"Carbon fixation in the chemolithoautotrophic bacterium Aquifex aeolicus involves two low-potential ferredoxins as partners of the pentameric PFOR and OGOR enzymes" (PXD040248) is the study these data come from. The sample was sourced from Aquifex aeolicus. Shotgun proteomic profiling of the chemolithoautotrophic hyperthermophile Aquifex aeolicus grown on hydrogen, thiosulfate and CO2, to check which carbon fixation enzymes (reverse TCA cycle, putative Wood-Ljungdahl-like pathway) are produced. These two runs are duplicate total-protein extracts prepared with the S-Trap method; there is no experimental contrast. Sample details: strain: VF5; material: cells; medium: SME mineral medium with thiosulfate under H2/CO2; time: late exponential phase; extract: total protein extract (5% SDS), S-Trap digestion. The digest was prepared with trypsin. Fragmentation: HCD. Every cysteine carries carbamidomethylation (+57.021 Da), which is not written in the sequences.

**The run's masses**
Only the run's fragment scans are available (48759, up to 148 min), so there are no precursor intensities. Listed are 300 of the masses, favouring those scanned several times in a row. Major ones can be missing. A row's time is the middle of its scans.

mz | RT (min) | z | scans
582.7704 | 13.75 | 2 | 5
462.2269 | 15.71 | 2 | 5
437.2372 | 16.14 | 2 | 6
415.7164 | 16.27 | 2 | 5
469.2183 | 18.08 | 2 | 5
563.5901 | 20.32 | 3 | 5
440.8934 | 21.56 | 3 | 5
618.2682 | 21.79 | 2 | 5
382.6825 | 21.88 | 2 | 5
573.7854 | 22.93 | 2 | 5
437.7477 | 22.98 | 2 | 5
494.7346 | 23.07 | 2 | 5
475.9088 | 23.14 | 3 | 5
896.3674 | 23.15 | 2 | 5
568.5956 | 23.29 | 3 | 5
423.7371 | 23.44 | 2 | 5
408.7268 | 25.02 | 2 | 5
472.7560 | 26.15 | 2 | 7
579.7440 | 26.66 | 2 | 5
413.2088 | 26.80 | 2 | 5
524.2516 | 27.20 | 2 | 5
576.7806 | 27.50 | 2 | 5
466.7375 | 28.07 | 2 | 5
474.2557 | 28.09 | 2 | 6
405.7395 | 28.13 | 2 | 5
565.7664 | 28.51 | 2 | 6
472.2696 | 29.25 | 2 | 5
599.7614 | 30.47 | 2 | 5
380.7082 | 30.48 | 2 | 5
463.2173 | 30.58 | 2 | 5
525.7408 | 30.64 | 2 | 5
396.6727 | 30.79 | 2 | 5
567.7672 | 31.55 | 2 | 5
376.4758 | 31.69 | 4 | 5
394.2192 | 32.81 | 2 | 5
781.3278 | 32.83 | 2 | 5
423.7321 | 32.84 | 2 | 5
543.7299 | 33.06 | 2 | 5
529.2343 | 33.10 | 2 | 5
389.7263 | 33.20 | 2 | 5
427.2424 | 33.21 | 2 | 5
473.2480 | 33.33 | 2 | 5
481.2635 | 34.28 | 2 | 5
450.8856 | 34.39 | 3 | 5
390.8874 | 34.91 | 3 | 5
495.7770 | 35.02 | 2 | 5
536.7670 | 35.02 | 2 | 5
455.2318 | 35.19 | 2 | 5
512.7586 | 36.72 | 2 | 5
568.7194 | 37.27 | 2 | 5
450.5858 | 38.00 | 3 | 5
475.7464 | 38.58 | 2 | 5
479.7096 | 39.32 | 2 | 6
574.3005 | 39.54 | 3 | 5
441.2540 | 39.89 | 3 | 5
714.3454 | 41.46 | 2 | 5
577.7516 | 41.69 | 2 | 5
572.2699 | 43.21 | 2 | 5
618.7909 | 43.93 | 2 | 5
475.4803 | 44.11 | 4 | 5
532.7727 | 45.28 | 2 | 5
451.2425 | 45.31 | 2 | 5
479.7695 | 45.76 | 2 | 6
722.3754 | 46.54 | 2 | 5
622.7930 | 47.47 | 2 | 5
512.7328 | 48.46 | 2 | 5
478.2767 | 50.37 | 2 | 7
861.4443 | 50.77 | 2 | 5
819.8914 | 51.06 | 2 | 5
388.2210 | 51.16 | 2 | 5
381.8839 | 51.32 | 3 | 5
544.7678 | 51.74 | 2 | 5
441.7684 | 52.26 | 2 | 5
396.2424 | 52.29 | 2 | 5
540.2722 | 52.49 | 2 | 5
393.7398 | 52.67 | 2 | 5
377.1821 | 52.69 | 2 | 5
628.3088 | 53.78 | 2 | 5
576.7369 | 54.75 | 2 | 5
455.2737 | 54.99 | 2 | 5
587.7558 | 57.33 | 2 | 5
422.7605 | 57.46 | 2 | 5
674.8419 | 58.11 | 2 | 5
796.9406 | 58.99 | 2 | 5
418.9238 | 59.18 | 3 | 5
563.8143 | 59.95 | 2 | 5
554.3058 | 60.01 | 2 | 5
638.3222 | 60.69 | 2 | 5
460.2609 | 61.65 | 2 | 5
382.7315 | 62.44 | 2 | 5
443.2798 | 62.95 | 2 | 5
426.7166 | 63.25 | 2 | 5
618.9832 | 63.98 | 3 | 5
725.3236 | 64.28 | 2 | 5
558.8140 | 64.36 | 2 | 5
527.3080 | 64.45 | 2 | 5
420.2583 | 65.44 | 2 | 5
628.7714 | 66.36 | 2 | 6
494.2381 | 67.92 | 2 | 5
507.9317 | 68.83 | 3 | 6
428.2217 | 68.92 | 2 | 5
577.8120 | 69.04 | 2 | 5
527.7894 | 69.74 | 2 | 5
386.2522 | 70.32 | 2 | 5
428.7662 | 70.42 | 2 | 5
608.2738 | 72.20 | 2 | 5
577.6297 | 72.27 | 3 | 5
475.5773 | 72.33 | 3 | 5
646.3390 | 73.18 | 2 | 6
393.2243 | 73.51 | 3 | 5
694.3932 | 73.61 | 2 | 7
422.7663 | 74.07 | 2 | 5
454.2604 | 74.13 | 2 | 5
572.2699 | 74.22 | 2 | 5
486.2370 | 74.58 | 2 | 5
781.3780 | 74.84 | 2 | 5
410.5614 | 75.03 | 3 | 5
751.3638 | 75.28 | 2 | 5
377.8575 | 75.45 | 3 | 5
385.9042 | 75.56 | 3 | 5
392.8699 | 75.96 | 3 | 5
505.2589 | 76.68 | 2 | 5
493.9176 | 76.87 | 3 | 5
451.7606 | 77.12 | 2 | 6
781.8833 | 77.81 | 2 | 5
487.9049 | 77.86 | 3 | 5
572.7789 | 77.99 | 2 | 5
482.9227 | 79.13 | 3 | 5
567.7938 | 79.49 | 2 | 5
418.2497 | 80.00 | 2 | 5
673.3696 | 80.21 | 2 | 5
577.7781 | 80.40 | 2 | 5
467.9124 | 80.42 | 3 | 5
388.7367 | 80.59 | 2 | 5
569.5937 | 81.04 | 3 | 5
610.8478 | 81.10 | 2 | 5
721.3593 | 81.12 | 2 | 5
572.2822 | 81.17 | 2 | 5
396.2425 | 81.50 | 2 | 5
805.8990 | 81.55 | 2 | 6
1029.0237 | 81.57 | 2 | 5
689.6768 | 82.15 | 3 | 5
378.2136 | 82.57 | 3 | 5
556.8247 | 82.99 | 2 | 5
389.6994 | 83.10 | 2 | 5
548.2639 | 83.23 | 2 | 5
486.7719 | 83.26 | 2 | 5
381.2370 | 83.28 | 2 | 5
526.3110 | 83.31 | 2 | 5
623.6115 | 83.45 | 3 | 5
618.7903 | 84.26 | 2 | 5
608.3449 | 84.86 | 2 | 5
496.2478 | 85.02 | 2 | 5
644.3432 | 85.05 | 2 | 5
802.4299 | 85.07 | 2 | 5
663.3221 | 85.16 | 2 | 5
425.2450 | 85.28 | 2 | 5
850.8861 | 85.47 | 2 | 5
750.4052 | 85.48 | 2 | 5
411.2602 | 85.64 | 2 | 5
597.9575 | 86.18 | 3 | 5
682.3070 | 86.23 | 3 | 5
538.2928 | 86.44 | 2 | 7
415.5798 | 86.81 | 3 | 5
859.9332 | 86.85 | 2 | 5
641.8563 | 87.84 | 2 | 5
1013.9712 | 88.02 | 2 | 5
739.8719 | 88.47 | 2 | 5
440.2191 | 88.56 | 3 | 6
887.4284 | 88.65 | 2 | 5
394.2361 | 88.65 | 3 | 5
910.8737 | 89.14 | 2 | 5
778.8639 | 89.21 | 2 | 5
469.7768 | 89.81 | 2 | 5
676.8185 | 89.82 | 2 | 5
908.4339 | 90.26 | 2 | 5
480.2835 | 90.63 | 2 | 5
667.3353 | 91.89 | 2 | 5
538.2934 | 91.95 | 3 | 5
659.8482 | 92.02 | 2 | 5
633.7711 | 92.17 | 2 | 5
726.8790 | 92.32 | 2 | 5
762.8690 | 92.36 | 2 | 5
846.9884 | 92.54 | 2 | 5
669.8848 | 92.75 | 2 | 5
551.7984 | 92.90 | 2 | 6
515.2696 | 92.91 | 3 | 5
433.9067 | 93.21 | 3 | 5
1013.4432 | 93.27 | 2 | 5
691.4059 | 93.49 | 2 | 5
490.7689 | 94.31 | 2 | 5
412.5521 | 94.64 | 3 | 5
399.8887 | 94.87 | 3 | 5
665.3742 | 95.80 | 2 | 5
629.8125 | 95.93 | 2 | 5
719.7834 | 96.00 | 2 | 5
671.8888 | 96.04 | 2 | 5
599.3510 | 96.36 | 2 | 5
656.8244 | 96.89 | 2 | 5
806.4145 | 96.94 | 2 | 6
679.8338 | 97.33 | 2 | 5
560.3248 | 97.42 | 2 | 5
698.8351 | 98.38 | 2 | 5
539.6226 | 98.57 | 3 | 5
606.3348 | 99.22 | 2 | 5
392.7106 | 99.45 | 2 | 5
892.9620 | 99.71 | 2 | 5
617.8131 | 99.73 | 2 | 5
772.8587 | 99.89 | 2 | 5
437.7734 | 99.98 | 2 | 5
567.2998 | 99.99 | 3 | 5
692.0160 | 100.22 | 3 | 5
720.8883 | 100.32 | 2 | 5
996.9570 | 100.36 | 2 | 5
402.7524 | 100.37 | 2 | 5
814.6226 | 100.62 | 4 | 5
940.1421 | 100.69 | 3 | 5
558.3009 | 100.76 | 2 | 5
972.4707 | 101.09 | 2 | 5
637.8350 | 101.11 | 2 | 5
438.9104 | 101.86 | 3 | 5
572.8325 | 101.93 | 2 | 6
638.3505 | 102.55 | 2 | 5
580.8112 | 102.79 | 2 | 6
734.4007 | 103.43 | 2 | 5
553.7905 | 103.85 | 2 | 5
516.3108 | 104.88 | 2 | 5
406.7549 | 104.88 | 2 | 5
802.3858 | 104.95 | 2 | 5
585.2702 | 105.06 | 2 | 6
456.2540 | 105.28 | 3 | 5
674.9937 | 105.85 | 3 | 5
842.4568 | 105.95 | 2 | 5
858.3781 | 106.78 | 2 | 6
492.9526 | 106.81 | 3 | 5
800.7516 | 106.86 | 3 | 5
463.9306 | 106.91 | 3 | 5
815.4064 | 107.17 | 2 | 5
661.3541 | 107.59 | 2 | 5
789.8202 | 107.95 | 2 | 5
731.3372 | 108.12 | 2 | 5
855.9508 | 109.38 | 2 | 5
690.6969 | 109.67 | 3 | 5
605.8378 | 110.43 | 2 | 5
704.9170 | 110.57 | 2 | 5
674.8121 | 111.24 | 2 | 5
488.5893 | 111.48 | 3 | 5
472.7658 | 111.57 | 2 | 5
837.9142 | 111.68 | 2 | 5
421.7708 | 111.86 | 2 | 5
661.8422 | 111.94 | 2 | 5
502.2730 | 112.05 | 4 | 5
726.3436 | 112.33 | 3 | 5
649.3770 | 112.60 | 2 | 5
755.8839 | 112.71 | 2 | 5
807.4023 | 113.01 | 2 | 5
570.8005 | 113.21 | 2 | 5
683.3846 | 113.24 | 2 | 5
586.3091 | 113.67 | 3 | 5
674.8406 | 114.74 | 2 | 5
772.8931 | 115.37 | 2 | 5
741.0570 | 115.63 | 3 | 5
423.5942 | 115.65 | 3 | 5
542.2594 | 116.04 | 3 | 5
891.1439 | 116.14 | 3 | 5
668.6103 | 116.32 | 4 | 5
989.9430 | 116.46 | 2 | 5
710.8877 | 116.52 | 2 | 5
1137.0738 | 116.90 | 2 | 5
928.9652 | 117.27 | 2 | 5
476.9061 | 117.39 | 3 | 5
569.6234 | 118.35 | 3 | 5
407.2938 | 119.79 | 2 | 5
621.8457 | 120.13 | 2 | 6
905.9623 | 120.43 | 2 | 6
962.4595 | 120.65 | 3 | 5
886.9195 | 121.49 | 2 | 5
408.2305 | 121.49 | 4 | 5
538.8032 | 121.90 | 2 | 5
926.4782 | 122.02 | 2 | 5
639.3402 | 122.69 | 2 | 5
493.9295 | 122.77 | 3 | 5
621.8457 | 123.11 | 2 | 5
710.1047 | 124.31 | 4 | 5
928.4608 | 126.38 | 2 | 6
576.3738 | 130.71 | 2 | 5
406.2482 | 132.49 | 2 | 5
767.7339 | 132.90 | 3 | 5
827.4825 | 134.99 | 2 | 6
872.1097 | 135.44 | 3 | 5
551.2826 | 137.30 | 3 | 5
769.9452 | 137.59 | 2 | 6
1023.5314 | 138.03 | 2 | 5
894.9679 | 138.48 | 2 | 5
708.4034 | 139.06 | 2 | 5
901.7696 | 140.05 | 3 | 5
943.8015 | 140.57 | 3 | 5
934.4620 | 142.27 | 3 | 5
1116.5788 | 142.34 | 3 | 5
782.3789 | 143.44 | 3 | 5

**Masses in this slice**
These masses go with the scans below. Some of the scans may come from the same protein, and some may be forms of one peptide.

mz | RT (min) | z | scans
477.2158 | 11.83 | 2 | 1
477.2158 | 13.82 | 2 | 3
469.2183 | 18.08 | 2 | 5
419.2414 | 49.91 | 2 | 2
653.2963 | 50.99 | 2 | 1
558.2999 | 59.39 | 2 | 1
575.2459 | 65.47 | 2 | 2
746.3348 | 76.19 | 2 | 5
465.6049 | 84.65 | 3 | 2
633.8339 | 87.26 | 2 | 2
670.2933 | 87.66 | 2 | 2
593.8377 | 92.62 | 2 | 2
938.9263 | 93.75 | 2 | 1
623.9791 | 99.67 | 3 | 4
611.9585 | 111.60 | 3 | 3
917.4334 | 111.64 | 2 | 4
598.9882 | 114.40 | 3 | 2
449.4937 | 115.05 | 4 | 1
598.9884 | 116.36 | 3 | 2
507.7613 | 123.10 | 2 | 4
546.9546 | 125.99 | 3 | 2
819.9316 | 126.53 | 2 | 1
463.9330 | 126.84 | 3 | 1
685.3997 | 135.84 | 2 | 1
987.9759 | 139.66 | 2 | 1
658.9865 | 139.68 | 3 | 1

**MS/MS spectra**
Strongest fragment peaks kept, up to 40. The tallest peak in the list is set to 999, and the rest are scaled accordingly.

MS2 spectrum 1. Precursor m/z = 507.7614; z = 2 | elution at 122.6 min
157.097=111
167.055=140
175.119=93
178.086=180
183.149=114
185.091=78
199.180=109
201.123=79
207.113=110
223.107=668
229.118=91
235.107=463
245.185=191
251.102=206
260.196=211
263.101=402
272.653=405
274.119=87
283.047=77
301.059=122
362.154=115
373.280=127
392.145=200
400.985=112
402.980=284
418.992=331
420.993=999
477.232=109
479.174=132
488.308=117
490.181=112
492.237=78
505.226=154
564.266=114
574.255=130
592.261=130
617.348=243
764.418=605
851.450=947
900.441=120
Ranked matches:
- YSFEDLIK, 99%
Peak identities: 223.107 a(2); 251.102 b(2); 260.196 y(2); 373.280 y(3); 392.145 int. FED; 479.174 int. SFED; 488.308 y(4); 505.226 int. FEDL; 617.348 y(5); 764.418 y(6); 851.450 y(7)

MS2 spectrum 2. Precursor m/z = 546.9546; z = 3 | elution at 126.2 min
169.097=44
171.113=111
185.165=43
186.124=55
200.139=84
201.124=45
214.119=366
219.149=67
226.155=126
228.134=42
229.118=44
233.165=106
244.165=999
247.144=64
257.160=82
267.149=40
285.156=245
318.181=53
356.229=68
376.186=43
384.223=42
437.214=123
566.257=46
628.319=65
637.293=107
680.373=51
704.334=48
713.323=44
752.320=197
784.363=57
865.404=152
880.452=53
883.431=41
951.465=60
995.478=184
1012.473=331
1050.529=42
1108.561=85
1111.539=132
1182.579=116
Ranked matches:
- GGVAVFIDAEHALDPK, 99%
Peak identities: 171.113 int. VA; 186.124 a(3); 201.124 int. ID-CO; 214.119 b(3); 219.149 int. VF-CO; 226.155 y(2)-H2O; 228.134 int. GVA; 229.118 int. ID; 244.165 y(2); 247.144 int. VF; 257.160 a(4); 285.156 b(4); 318.181 int. AVF; 356.229 a(5); 376.186 int. FID; 384.223 b(5); 437.214 int. HALD; 628.319 y(11)²⁺; 680.373 y(6); 880.452 y(8); 995.478 y(9); 1108.561 y(10)

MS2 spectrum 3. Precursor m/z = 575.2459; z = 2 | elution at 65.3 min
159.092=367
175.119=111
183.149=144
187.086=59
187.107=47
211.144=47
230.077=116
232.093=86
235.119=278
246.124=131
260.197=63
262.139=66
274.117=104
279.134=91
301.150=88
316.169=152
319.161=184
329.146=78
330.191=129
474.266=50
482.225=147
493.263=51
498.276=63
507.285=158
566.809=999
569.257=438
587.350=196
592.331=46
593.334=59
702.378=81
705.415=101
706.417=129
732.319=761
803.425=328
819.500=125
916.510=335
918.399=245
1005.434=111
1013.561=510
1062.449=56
Ranked matches:
- SGSWYSYGDK, 99%
Peak identities: 159.092 imm. W; 232.093 b(3); 262.139 y(2); 301.150 y(3)-H2O; 319.161 y(3); 482.225 y(4); 569.257 y(5); 732.319 y(6); 918.399 y(7); 1005.434 y(8); 1062.449 y(9)
Another precursor seems to contribute: HPLTDIGLER (2+), giving 175.119 y(1); 235.119 b(2); 474.266 y(4); 587.350 y(5); 702.378 y(6); 803.425 y(7); 916.510 y(8); 1013.561 y(9)

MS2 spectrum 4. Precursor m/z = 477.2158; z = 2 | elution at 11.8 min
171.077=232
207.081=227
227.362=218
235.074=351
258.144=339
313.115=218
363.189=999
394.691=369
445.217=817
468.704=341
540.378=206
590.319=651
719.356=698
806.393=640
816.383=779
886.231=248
Ranked matches:
- M[+15.9949]SENLSEK, 99%
Peak identities: 171.077 b(2)-CH4SO; 207.081 a(2); 235.074 b(2); 258.144 y(2)-H2O; 363.189 y(3); 394.691 y(7)-H2O²⁺; 445.217 parent-CH4SO²⁺; 468.704 parent-NH3²⁺; 590.319 y(5); 719.356 y(6); 806.393 y(7)

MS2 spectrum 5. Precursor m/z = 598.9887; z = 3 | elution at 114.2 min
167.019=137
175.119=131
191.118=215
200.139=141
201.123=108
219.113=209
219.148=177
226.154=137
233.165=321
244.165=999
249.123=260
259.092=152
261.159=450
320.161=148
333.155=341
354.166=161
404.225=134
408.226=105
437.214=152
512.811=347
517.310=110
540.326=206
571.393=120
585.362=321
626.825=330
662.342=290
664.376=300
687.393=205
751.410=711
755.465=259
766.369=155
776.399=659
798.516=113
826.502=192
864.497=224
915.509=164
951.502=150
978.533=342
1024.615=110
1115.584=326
Ranked matches:
- RGGVAVFIDAEHALDPK, 90%
Peak identities: 226.154 y(2)-H2O; 244.165 y(2); 437.214 int. HALD; 540.326 b(6); 626.825 b(12)²⁺; 662.342 b(13)²⁺; 687.393 b(7); 776.399 b(15)²⁺; 915.509 b(9); 1115.584 b(11)
Another precursor seems to contribute: FANLSFITQR (2+), giving 175.119 y(1); 219.113 b(2); 333.155 b(3); 404.225 y(3); 517.310 y(4); 664.376 y(5); 751.410 y(6); 864.497 y(7); 978.533 y(8)

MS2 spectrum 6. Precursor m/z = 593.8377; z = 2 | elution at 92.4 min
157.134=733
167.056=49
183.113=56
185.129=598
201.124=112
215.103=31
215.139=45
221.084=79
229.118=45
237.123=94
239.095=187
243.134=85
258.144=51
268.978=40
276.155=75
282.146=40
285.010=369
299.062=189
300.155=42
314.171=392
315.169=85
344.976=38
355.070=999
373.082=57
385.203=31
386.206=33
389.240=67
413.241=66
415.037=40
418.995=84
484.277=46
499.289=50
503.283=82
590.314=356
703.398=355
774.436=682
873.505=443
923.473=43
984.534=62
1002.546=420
Ranked matches:
- ALEVALSNIEK, 99%
Peak identities: 157.134 a(2); 183.113 int. LS-H2O; 185.129 b(2); 201.124 int. LS; 215.139 int. LE-CO; 229.118 int. EV; 243.134 int. LE; 258.144 y(2)-H2O; 276.155 y(2); 282.146 int. EVA-H2O; 300.155 int. EVA; 314.171 b(3); 386.206 int. ALSN; 389.240 y(3); 413.241 b(4); 484.277 b(5); 503.283 y(4); 590.314 y(5); 703.398 y(6); 774.436 y(7); 873.505 y(8); 984.534 y(9)-H2O; 1002.546 y(9)

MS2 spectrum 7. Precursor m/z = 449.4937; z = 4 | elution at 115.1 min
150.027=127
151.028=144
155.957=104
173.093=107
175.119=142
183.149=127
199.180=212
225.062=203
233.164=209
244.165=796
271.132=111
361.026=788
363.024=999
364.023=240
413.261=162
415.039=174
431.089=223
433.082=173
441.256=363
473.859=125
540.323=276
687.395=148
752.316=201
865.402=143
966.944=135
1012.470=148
Same neutral mass as scan 5, in a different charge state. Recurring here: scan 5's b(6), b(7) and y(2).
Ranked matches:
- RGGVAVFIDAEHALDPK, 90%
Peak identities: 244.165 y(2); 413.261 a(5); 441.256 b(5); 540.323 b(6); 687.395 b(7)

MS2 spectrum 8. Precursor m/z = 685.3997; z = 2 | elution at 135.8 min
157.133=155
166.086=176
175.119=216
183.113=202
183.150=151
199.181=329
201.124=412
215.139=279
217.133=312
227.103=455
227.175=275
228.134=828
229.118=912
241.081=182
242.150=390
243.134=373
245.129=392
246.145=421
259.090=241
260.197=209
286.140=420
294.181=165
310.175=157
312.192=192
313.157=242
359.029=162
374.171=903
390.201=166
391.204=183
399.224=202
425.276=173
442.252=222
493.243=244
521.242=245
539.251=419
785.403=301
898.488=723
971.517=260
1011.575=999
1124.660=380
Ranked matches:
- LKEELGDLLLQV, 85%
- anything else, 15%
Peak identities: 228.134 y(2)-H2O; 229.118 y(2)-NH3; 246.145 y(2); 286.140 int. LGD; 399.224 int. LGDL; 785.403 b(7); 898.488 b(8); 1011.575 b(9); 1124.660 b(10)

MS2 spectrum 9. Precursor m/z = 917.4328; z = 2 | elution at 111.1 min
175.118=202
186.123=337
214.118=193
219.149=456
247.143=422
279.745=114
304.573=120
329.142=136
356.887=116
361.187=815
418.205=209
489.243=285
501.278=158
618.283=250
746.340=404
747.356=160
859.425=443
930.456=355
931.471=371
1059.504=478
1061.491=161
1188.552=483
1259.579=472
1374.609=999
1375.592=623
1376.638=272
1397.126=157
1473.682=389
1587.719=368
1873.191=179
Ranked matches:
- FVNVDAEEALQEANER, 99%
Peak identities: 175.118 y(1); 186.123 int. VN-CO; 214.118 int. VN; 219.149 a(2); 247.143 b(2); 329.142 int. NVD; 361.187 b(3); 418.205 y(3); 489.243 y(4); 618.283 y(5); 746.340 y(6); 859.425 y(7); 930.456 y(8); 1059.504 y(9); 1188.552 y(10); 1259.579 y(11); 1374.609 y(12); 1473.682 y(13); 1587.719 y(14)

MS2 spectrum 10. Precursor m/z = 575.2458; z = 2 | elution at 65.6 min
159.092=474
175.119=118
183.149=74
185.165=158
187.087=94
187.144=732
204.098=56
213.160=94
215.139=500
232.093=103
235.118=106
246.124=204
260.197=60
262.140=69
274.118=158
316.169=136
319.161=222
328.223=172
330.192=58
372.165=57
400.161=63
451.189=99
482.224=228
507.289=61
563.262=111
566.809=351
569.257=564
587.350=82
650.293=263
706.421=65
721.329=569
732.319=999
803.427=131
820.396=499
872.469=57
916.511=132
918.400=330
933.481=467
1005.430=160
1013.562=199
The same precursor as scan 3 and at about the same time. The peaks in common include scan 3's b(3), y(2), y(3), y(4), y(5), y(6), y(7) and y(8).
Ranked matches:
- SGSWYSYGDK, 99%
Peak identities: 159.092 imm. W; 204.098 a(3); 232.093 b(3); 262.140 y(2); 319.161 y(3); 400.161 b(4)-H2O; 451.189 y(7)-NH3²⁺; 482.224 y(4); 569.257 y(5); 732.319 y(6); 918.400 y(7); 1005.430 y(8)
Another precursor seems to contribute: TIIVASGAMER (2+), giving 175.119 y(1); 215.139 b(2); 328.223 b(3); 563.262 y(5); 650.293 y(6); 721.329 y(7); 820.396 y(8); 933.481 y(9)

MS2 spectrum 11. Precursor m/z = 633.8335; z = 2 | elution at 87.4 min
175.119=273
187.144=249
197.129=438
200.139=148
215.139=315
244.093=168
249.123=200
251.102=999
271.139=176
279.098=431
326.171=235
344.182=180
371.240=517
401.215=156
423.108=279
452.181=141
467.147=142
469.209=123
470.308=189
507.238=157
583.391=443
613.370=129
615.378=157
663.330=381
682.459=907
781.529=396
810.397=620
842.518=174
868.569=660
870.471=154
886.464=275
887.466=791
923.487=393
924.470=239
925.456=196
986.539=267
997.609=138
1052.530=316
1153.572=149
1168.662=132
Ranked matches:
- ITEIFGVESSGK, 99%
Peak identities: 187.144 a(2); 197.129 b(2)-H2O; 215.139 b(2); 326.171 b(3)-H2O; 344.182 b(3); 507.238 y(5); 663.330 y(7); 810.397 y(8); 923.487 y(9); 1052.530 y(10); 1153.572 y(11)
Another precursor seems to contribute: VGNESVVLVPVR (2+), giving 175.119 y(1); 271.139 b(3); 371.240 y(3); 470.308 y(4); 583.391 y(5); 682.459 y(6); 781.529 y(7); 997.609 y(9); 1168.662 y(11)

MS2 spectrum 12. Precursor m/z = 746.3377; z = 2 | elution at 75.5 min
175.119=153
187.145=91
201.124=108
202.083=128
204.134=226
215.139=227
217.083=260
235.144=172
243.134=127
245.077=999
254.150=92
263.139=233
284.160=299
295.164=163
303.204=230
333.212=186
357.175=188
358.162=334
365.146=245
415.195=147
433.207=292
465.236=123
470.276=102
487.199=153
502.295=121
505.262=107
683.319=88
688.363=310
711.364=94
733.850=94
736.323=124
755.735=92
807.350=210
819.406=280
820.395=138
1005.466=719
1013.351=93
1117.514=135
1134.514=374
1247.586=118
Ranked matches:
- DELEGEMGEAQVGK, 99%
Peak identities: 204.134 y(2); 215.139 int. EL-CO; 217.083 a(2); 243.134 int. EL; 245.077 b(2); 303.204 y(3); 358.162 b(3); 487.199 b(4); 502.295 y(5); 688.363 y(7); 819.406 y(8); 1005.466 y(10); 1134.514 y(11); 1247.586 y(12)

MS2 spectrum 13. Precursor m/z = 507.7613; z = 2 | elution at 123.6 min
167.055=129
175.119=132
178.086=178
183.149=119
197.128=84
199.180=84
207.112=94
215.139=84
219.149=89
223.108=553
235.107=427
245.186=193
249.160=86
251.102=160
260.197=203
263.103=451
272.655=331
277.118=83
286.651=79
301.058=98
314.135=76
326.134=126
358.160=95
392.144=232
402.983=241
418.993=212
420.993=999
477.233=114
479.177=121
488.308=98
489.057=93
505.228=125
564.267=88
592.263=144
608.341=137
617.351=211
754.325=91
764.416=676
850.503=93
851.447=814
Same precursor as scan 1. The peaks in common include scan 1's b(2), y(2), y(4), y(5), y(6) and y(7).
Ranked matches:
- YSFEDLIK, 99%
Peak identities: 223.108 a(2); 251.102 b(2); 260.197 y(2); 358.160 int. EDL; 392.144 int. FED; 479.177 int. SFED; 488.308 y(4); 505.228 int. FEDL; 617.351 y(5); 764.416 y(6); 851.447 y(7)

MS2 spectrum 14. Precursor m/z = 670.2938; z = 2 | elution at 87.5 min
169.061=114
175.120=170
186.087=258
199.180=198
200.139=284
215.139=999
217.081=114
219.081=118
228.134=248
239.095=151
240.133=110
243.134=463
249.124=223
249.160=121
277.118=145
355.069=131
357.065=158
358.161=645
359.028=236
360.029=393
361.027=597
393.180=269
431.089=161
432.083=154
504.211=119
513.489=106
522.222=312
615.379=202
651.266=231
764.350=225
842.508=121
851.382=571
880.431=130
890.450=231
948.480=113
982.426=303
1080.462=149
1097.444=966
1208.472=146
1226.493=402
Ranked matches:
- LEDMSLEEMDK, 99%
Peak identities: 215.139 a(2); 219.081 int. MS; 243.134 b(2); 358.161 b(3); 393.180 y(3); 504.211 y(4)-H2O; 522.222 y(4); 651.266 y(5); 764.350 y(6); 851.382 y(7); 982.426 y(8); 1097.444 y(9); 1208.472 y(10)-H2O; 1226.493 y(10)

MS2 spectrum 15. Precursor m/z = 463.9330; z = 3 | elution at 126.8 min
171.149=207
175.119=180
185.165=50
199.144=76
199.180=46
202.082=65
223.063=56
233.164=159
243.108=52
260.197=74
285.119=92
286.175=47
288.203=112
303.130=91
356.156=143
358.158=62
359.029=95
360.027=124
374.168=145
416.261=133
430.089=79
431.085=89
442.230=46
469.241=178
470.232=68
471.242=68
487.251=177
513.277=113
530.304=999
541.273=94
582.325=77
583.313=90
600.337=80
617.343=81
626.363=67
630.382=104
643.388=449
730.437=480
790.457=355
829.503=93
Ranked matches:
- SNTALIFINQIR, 99%
Peak identities: 175.119 y(1); 202.082 b(2); 243.108 int. NQ; 285.119 b(3)-H2O; 286.175 int. TAL; 288.203 y(2); 303.130 b(3); 356.156 b(4)-H2O; 374.168 b(4); 416.261 y(3); 469.241 b(5)-H2O; 487.251 b(5); 513.277 y(4)-NH3; 530.304 y(4); 582.325 b(6)-H2O; 583.313 b(6)-NH3; 600.337 b(6); 626.363 y(5)-NH3; 643.388 y(5); 790.457 y(6)

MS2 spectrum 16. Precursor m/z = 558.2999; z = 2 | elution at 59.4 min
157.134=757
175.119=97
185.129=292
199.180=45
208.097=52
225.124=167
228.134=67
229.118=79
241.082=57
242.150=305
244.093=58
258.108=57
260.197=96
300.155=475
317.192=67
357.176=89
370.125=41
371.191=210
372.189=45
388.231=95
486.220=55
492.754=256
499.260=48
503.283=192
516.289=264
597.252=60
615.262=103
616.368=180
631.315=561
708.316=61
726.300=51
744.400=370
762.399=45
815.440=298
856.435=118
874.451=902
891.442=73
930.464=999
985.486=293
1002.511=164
Ranked matches:
- IQEEINELK, 98%
Peak identities: 225.124 b(2)-NH3; 242.150 b(2); 260.197 y(2); 357.176 int. EIN; 371.191 b(3); 486.220 int. EEIN; 492.754 y(8)-H2O²⁺; 503.283 y(4); 616.368 y(5); 856.435 y(7)-H2O; 874.451 y(7); 985.486 y(8)-NH3; 1002.511 y(8)
Another precursor seems to contribute: AIDALDQAAAR (2+), giving 175.119 y(1); 185.129 b(2); 300.155 b(3); 317.192 y(3); 388.231 y(4); 516.289 y(5); 631.315 y(6); 744.400 y(7); 815.440 y(8); 930.464 y(9)

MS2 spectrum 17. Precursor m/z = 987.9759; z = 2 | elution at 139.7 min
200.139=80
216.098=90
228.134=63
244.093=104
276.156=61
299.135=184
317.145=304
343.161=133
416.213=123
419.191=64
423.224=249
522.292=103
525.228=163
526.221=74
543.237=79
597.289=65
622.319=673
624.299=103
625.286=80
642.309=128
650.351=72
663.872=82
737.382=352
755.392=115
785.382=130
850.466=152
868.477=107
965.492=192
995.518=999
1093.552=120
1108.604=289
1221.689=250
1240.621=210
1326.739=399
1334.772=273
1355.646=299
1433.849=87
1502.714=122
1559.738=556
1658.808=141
Ranked matches:
- TSQVGFDFQDISQVFEK, 99%
Peak identities: 200.139 int. QV-CO; 216.098 int. SQ; 228.134 int. QV; 244.093 int. QD; 276.156 y(2); 299.135 b(3)-H2O; 317.145 b(3); 416.213 b(4); 419.191 int. VGFD; 423.224 y(3); 522.292 y(4); 650.351 y(5); 737.382 y(6); 850.466 y(7); 965.492 y(8); 1093.552 y(9); 1240.621 y(10); 1355.646 y(11); 1502.714 y(12); 1559.738 y(13); 1658.808 y(14)
Another precursor seems to contribute: EGINEVILLPLYPQYSK (2+), giving 543.237 b(5); 622.319 y(5); 642.309 b(6); 755.392 b(7); 785.382 y(6); 868.477 b(8); 995.518 y(8); 1108.604 y(9); 1221.689 y(10); 1334.772 y(11)

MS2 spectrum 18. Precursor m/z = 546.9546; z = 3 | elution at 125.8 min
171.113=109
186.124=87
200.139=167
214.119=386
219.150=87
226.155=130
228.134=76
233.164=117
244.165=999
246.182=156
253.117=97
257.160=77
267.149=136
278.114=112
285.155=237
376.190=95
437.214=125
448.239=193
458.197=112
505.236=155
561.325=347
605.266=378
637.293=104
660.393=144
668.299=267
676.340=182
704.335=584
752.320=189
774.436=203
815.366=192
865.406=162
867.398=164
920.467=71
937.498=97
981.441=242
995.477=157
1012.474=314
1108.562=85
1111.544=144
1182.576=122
Same precursor as scan 2 and at about the same time. Recurring here: that scan's b(3), b(4), y(2), y(9) and y(10).
Ranked matches:
- GGVAVFIDAEHALDPK, 90%
Peak identities: 186.124 a(3); 214.119 b(3); 226.155 y(2)-H2O; 228.134 int. GVA; 244.165 y(2); 257.160 a(4); 285.155 b(4); 437.214 int. HALD; 995.477 y(9); 1108.562 y(10)
Another precursor seems to contribute: DRGEFVYNVLSDVK (3+), giving 246.182 y(2); 448.239 y(4); 458.197 b(4); 561.325 y(5); 605.266 b(5); 660.393 y(6); 704.335 b(6); 774.436 y(7); 867.398 b(7); 937.498 y(8); 981.441 b(8)

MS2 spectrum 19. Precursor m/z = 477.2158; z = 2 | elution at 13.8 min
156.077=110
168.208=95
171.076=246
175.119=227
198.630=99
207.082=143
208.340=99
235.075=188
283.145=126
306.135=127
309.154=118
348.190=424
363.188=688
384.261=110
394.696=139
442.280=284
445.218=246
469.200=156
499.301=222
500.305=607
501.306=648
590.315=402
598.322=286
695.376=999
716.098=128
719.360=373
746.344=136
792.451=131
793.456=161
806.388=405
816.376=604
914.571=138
Same precursor as scan 4, but 2 min later. The peaks in common include scan 4's b(2), y(3), y(5), y(6) and y(7).
Ranked matches:
- M[+15.9949]SENLSEK, 99%
Peak identities: 171.076 b(2)-CH4SO; 207.082 a(2); 235.075 b(2); 363.188 y(3); 394.696 y(7)-H2O²⁺; 445.218 parent-CH4SO²⁺; 590.315 y(5); 719.360 y(6); 806.388 y(7)

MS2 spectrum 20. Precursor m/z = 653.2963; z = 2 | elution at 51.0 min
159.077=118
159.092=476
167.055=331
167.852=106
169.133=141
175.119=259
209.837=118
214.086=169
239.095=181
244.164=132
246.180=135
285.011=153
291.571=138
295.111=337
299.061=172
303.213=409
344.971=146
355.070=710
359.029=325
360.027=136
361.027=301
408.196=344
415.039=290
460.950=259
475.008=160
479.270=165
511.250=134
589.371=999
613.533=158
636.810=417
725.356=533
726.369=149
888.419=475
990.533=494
Ranked matches:
- SGSWYSYGDKR, 85%
- anything else, 15%
Peak identities: 159.092 imm. W; 175.119 y(1); 214.086 b(3)-H2O; 303.213 y(2); 725.356 y(6); 888.419 y(7)

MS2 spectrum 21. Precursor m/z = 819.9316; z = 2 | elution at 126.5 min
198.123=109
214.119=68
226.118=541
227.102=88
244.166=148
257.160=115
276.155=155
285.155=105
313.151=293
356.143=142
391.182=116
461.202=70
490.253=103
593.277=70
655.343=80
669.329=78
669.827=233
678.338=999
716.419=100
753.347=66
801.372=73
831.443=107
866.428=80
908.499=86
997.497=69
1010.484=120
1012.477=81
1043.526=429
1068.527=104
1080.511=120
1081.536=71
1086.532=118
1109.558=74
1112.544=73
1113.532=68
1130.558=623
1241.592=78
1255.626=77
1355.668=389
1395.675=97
The same neutral mass as scan 2, in a different charge state and at about the same time. The peaks in common include scan 2's b(3), b(4) and y(2).
Ranked matches:
- GGVAVFIDAEHALDPK, 90%
Peak identities: 214.119 b(3); 244.166 y(2); 257.160 a(4); 285.155 b(4); 669.329 y(12)-NH3²⁺; 1255.626 y(11); 1395.675 b(14)

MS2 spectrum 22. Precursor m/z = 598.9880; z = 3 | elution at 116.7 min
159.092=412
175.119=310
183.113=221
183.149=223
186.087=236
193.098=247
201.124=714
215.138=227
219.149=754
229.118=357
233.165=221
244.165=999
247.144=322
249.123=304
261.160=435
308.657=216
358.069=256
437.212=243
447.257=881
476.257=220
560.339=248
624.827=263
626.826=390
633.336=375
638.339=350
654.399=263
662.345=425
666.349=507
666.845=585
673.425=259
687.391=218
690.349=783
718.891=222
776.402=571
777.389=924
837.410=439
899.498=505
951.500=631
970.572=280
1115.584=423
Same precursor as scan 5, but 3 min later. The peaks in common include scan 5's b(7), b(11), b(12)²⁺, b(13)²⁺, b(15)²⁺ and y(2).
Ranked matches:
- RGGVAVFIDAEHALDPK, 90%
Peak identities: 244.165 y(2); 626.826 b(12)²⁺; 662.345 b(13)²⁺; 687.391 b(7); 718.891 b(14)²⁺; 776.402 b(15)²⁺; 1115.584 b(11)

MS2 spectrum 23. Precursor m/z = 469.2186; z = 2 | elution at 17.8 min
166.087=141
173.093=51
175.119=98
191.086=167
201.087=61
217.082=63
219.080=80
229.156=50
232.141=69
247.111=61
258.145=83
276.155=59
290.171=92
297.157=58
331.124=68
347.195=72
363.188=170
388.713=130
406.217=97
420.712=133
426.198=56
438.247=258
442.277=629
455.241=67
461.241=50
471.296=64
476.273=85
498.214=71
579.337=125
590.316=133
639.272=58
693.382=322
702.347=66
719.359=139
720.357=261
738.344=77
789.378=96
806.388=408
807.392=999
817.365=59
Against scan 4, this peptide measures about 15.99 Da lighter. Shared peaks include that scan's y(3), y(5), y(6) and y(7). Shifted by that mass: scan 4's b(2) to 219.080.
Ranked matches:
- MSENLSEK, 99%
Peak identities: 191.086 a(2); 219.080 b(2); 258.145 y(2)-H2O; 276.155 y(2); 331.124 int. SEN; 363.188 y(3); 476.273 y(4); 590.316 y(5); 719.359 y(6); 806.388 y(7)

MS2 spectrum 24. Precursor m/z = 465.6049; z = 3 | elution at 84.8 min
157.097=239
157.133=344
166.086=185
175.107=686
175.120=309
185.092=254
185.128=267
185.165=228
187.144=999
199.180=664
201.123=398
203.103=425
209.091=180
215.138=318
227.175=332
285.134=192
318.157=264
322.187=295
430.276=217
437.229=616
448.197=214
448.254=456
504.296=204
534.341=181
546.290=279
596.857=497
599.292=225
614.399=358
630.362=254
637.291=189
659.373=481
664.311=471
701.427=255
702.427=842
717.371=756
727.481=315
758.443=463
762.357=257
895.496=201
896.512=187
Ranked matches:
- TTLALHVIAEAQK, 90%
Peak identities: 175.107 a(2); 185.092 b(2)-H2O; 203.103 b(2); 322.187 int. ALH; 448.254 y(8)²⁺; 546.290 y(5); 596.857 y(11)²⁺; 659.373 y(6); 758.443 y(7); 895.496 y(8)

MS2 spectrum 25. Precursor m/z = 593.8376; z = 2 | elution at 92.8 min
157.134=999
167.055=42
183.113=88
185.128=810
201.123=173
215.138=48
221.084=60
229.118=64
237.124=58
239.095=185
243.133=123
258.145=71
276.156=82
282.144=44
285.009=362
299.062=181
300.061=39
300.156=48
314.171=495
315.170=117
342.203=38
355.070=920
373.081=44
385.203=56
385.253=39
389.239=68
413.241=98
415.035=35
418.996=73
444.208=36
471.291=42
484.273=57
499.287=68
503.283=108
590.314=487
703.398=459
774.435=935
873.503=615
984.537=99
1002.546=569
Same precursor as scan 6 and at about the same time. The peaks in common include that scan's y(2), y(3), y(4), y(5), y(6), y(7), y(8) and y(9).
Ranked matches:
- ALEVALSNIEK, 99%
Peak identities: 157.134 a(2); 183.113 int. LS-H2O; 185.128 b(2); 201.123 int. LS; 215.138 int. LE-CO; 229.118 int. EV; 243.133 int. LE; 258.145 y(2)-H2O; 276.156 y(2); 282.144 int. EVA-H2O; 300.156 int. EVA; 314.171 b(3); 342.203 int. LEV; 389.239 y(3); 413.241 b(4); 444.208 int. SNIE; 484.273 b(5); 503.283 y(4); 590.314 y(5); 703.398 y(6); 774.435 y(7); 873.503 y(8); 984.537 y(9)-H2O; 1002.546 y(9)

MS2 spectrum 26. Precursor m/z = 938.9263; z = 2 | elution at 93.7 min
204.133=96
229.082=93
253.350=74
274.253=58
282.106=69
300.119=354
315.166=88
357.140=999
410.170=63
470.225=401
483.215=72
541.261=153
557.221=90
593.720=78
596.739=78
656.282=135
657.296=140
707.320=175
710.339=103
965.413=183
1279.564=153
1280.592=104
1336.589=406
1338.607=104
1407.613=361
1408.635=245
Ranked matches:
- [+27.9949]-EAAGLAGSNIEESTGEEGK, 90%
Peak identities: 204.133 y(2); 229.082 b(2); 282.106 b(3)-H2O; 300.119 b(3); 315.166 y(3)-H2O; 357.140 b(4); 470.225 b(5); 541.261 b(6); 707.320 y(7); 965.413 y(9); 1279.564 y(12); 1336.589 y(13); 1407.613 y(14)

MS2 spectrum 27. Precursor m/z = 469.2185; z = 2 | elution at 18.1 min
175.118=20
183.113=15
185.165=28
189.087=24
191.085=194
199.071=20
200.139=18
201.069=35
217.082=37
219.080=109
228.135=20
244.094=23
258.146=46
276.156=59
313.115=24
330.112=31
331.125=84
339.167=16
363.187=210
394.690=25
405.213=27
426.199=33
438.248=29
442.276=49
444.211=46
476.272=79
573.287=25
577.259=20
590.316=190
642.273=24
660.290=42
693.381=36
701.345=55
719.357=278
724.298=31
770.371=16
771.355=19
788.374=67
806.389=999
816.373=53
The same precursor as scan 23 and at about the same time. Recurring here: scan 23's b(2), y(2), y(3), y(4), y(5), y(6) and y(7).
Ranked matches:
- MSENLSEK, 99%
Peak identities: 189.087 int. SE-CO; 191.085 a(2); 199.071 int. SE-H2O; 200.139 int. NL-CO; 201.069 b(2)-H2O; 217.082 int. SE; 219.080 b(2); 228.135 int. NL; 244.094 int. EN; 258.146 y(2)-H2O; 276.156 y(2); 313.115 int. SEN-H2O; 330.112 b(3)-H2O; 331.125 int. SEN; 363.187 y(3); 394.690 y(7)-H2O²⁺; 444.211 int. SENL; 476.272 y(4); 573.287 y(5)-NH3; 590.316 y(5); 701.345 y(6)-H2O; 719.357 y(6); 788.374 y(7)-H2O; 806.389 y(7)

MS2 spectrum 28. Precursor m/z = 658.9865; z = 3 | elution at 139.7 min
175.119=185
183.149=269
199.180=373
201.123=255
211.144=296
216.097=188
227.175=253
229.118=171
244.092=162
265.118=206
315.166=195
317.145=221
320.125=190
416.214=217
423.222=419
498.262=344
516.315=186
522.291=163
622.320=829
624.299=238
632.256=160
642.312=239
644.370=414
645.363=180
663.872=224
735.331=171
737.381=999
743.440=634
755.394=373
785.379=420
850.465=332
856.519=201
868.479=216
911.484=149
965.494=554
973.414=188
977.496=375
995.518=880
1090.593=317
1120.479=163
The same neutral mass as scan 17, in a different charge state and at about the same time. Recurring here: scan 17's b(3), b(4), y(3), y(4), y(6), y(7) and y(8).
Ranked matches:
- TSQVGFDFQDISQVFEK, 99%
Peak identities: 315.166 int. SQV; 317.145 b(3); 320.125 int. GFD; 416.214 b(4); 423.222 y(3); 522.291 y(4); 735.331 b(7); 737.381 y(6); 850.465 y(7); 965.494 y(8)
Another precursor seems to contribute: VGGGM[+15.9949]TMPPEFIVQEVLR (3+), giving 175.119 y(1); 516.315 y(4); 644.370 y(5); 743.440 y(6); 856.519 y(7); 973.414 b(10); 1120.479 b(11)

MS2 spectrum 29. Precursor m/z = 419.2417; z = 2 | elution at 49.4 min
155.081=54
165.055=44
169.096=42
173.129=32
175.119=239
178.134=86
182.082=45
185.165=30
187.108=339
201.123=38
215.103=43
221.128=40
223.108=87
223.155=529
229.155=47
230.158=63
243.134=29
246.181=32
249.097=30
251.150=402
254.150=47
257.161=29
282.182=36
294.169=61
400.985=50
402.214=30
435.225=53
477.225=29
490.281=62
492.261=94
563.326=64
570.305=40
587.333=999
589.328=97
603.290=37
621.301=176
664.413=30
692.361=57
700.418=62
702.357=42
Ranked matches:
- HLPALMR, 95%
Peak identities: 169.096 int. PA; 175.119 y(1); 223.155 a(2); 251.150 b(2); 282.182 int. LPA; 294.169 y(5)²⁺; 402.214 y(3)-NH3; 490.281 y(4); 570.305 y(5)-NH3; 587.333 y(5); 700.418 y(6)

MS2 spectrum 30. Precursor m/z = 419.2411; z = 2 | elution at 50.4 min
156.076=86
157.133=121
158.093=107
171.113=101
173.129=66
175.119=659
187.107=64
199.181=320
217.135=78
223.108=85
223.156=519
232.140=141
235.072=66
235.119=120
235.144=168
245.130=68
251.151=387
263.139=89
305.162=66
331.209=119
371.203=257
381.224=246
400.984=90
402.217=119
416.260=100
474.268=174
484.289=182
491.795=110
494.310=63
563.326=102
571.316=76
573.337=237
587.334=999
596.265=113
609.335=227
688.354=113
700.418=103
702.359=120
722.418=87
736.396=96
The same precursor as scan 29. The peaks in common include that scan's b(2), y(1), y(5) and y(6).
Ranked matches:
- HLPALMR, 90%
Peak identities: 158.093 y(1)-NH3; 175.119 y(1); 217.135 int. LM-CO; 223.156 a(2); 245.130 int. LM; 251.151 b(2); 402.217 y(3)-NH3; 587.334 y(5); 700.418 y(6)
Another precursor seems to contribute: LLDLPHK (2+), giving 381.224 y(3); 494.310 y(4); 609.335 y(5); 722.418 y(6)

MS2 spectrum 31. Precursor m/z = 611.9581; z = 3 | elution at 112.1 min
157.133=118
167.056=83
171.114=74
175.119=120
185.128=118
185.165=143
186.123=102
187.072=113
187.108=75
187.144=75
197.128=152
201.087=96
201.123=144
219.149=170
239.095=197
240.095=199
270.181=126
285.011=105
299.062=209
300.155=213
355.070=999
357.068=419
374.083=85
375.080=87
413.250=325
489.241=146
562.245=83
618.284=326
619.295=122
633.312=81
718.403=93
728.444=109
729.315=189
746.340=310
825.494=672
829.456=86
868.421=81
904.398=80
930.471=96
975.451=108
Same neutral mass as scan 9, at another charge. Recurring here: that scan's y(1), y(4), y(5), y(6) and y(8).
Ranked matches:
- FVNVDAEEALQEANER, 90%
Peak identities: 175.119 y(1); 219.149 a(2); 489.241 y(4); 618.284 y(5); 729.315 y(6)-NH3; 746.340 y(6); 904.398 b(8); 930.471 y(8); 975.451 b(9)

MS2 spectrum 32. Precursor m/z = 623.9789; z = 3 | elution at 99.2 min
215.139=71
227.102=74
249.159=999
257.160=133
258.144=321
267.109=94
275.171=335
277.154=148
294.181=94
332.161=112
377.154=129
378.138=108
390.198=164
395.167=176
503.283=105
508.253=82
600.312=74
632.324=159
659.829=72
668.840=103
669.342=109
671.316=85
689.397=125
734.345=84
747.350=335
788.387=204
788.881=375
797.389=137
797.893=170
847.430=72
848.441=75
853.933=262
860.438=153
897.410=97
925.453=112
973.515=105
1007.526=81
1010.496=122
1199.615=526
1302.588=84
Ranked matches:
- YLQEHPELIDEIDQK, 99%
Peak identities: 227.102 int. PE; 249.159 a(2); 257.160 y(2)-H2O; 258.144 y(2)-NH3; 267.109 int. EH; 275.171 y(2); 277.154 b(2); 377.154 int. QEH-H2O; 390.198 y(3); 395.167 int. QEH; 503.283 y(4); 508.253 int. LQEH; 600.312 y(10)²⁺; 632.324 y(5); 659.829 y(11)-H2O²⁺; 668.840 y(11)²⁺; 669.342 y(11)²⁺ 13C; 671.316 b(5); 747.350 y(6); 788.387 y(13)-H2O²⁺; 788.881 y(13)-NH3²⁺; 797.389 y(13)²⁺; 797.893 y(13)²⁺ 13C; 853.933 y(14)²⁺; 860.438 y(7); 897.410 b(7); 973.515 y(8); 1010.496 b(8); 1199.615 y(10)

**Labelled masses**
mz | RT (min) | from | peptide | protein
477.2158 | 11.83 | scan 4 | M[+15.9949]SENLSEK | recA
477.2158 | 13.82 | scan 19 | M[+15.9949]SENLSEK | recA
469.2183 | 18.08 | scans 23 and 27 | MSENLSEK | recA
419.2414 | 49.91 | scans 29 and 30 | HLPALMR | Nucleoside triphosphate pyrophosphohydrolase (O66673)
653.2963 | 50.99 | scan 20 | SGSWYSYGDKR | recA
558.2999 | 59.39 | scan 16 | IQEEINELK | Nucleoside triphosphate pyrophosphohydrolase (O66673)
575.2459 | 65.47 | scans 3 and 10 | SGSWYSYGDK | recA
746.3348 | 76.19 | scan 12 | DELEGEMGEAQVGK | recA
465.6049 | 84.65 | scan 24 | TTLALHVIAEAQK | recA
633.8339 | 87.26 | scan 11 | ITEIFGVESSGK | recA
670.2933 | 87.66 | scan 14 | LEDMSLEEMDK | Nucleoside triphosphate pyrophosphohydrolase (O66673)
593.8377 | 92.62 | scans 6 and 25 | ALEVALSNIEK | recA
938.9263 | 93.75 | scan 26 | [+27.9949]-EAAGLAGSNIEESTGEEGK | recA
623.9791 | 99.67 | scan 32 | YLQEHPELIDEIDQK | recA
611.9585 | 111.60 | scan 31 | FVNVDAEEALQEANER | Nucleoside triphosphate pyrophosphohydrolase (O66673)
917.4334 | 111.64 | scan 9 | FVNVDAEEALQEANER | Nucleoside triphosphate pyrophosphohydrolase (O66673)
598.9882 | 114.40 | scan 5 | RGGVAVFIDAEHALDPK | recA
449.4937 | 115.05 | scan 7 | RGGVAVFIDAEHALDPK | recA
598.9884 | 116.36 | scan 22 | RGGVAVFIDAEHALDPK | recA
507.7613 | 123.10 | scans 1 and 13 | YSFEDLIK | Nucleoside triphosphate pyrophosphohydrolase (O66673)
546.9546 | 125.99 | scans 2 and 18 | GGVAVFIDAEHALDPK | recA
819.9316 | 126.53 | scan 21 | GGVAVFIDAEHALDPK | recA
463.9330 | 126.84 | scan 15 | SNTALIFINQIR | recA
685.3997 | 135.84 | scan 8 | LKEELGDLLLQV | Nucleoside triphosphate pyrophosphohydrolase (O66673)
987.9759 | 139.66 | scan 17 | TSQVGFDFQDISQVFEK | Nucleoside triphosphate pyrophosphohydrolase (O66673)
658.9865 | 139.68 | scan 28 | TSQVGFDFQDISQVFEK | Nucleoside triphosphate pyrophosphohydrolase (O66673)

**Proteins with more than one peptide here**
- Scans 1, 8, 9, 13, 14, 16, 17, 28, 29, 30 and 31: 7 peptides of Nucleoside triphosphate pyrophosphohydrolase (aq_342, O66673). These scans cover residues 6-13, 56-67, 131-137, 145-170, 198-213 and 232-242 of its 257 residues.
- Scans 2, 3, 4, 5, 6, 7, 10, 11, 12, 15, 18, 19, 20, 21, 22, 23, 24, 25, 26, 27 and 32: 12 peptides of Protein RecA (recA, O67905). These scans cover residues 1-8, 11-21, 63-104, 155-168, 187-198, 289-299, 310-324 and 327-345 of its 345 residues.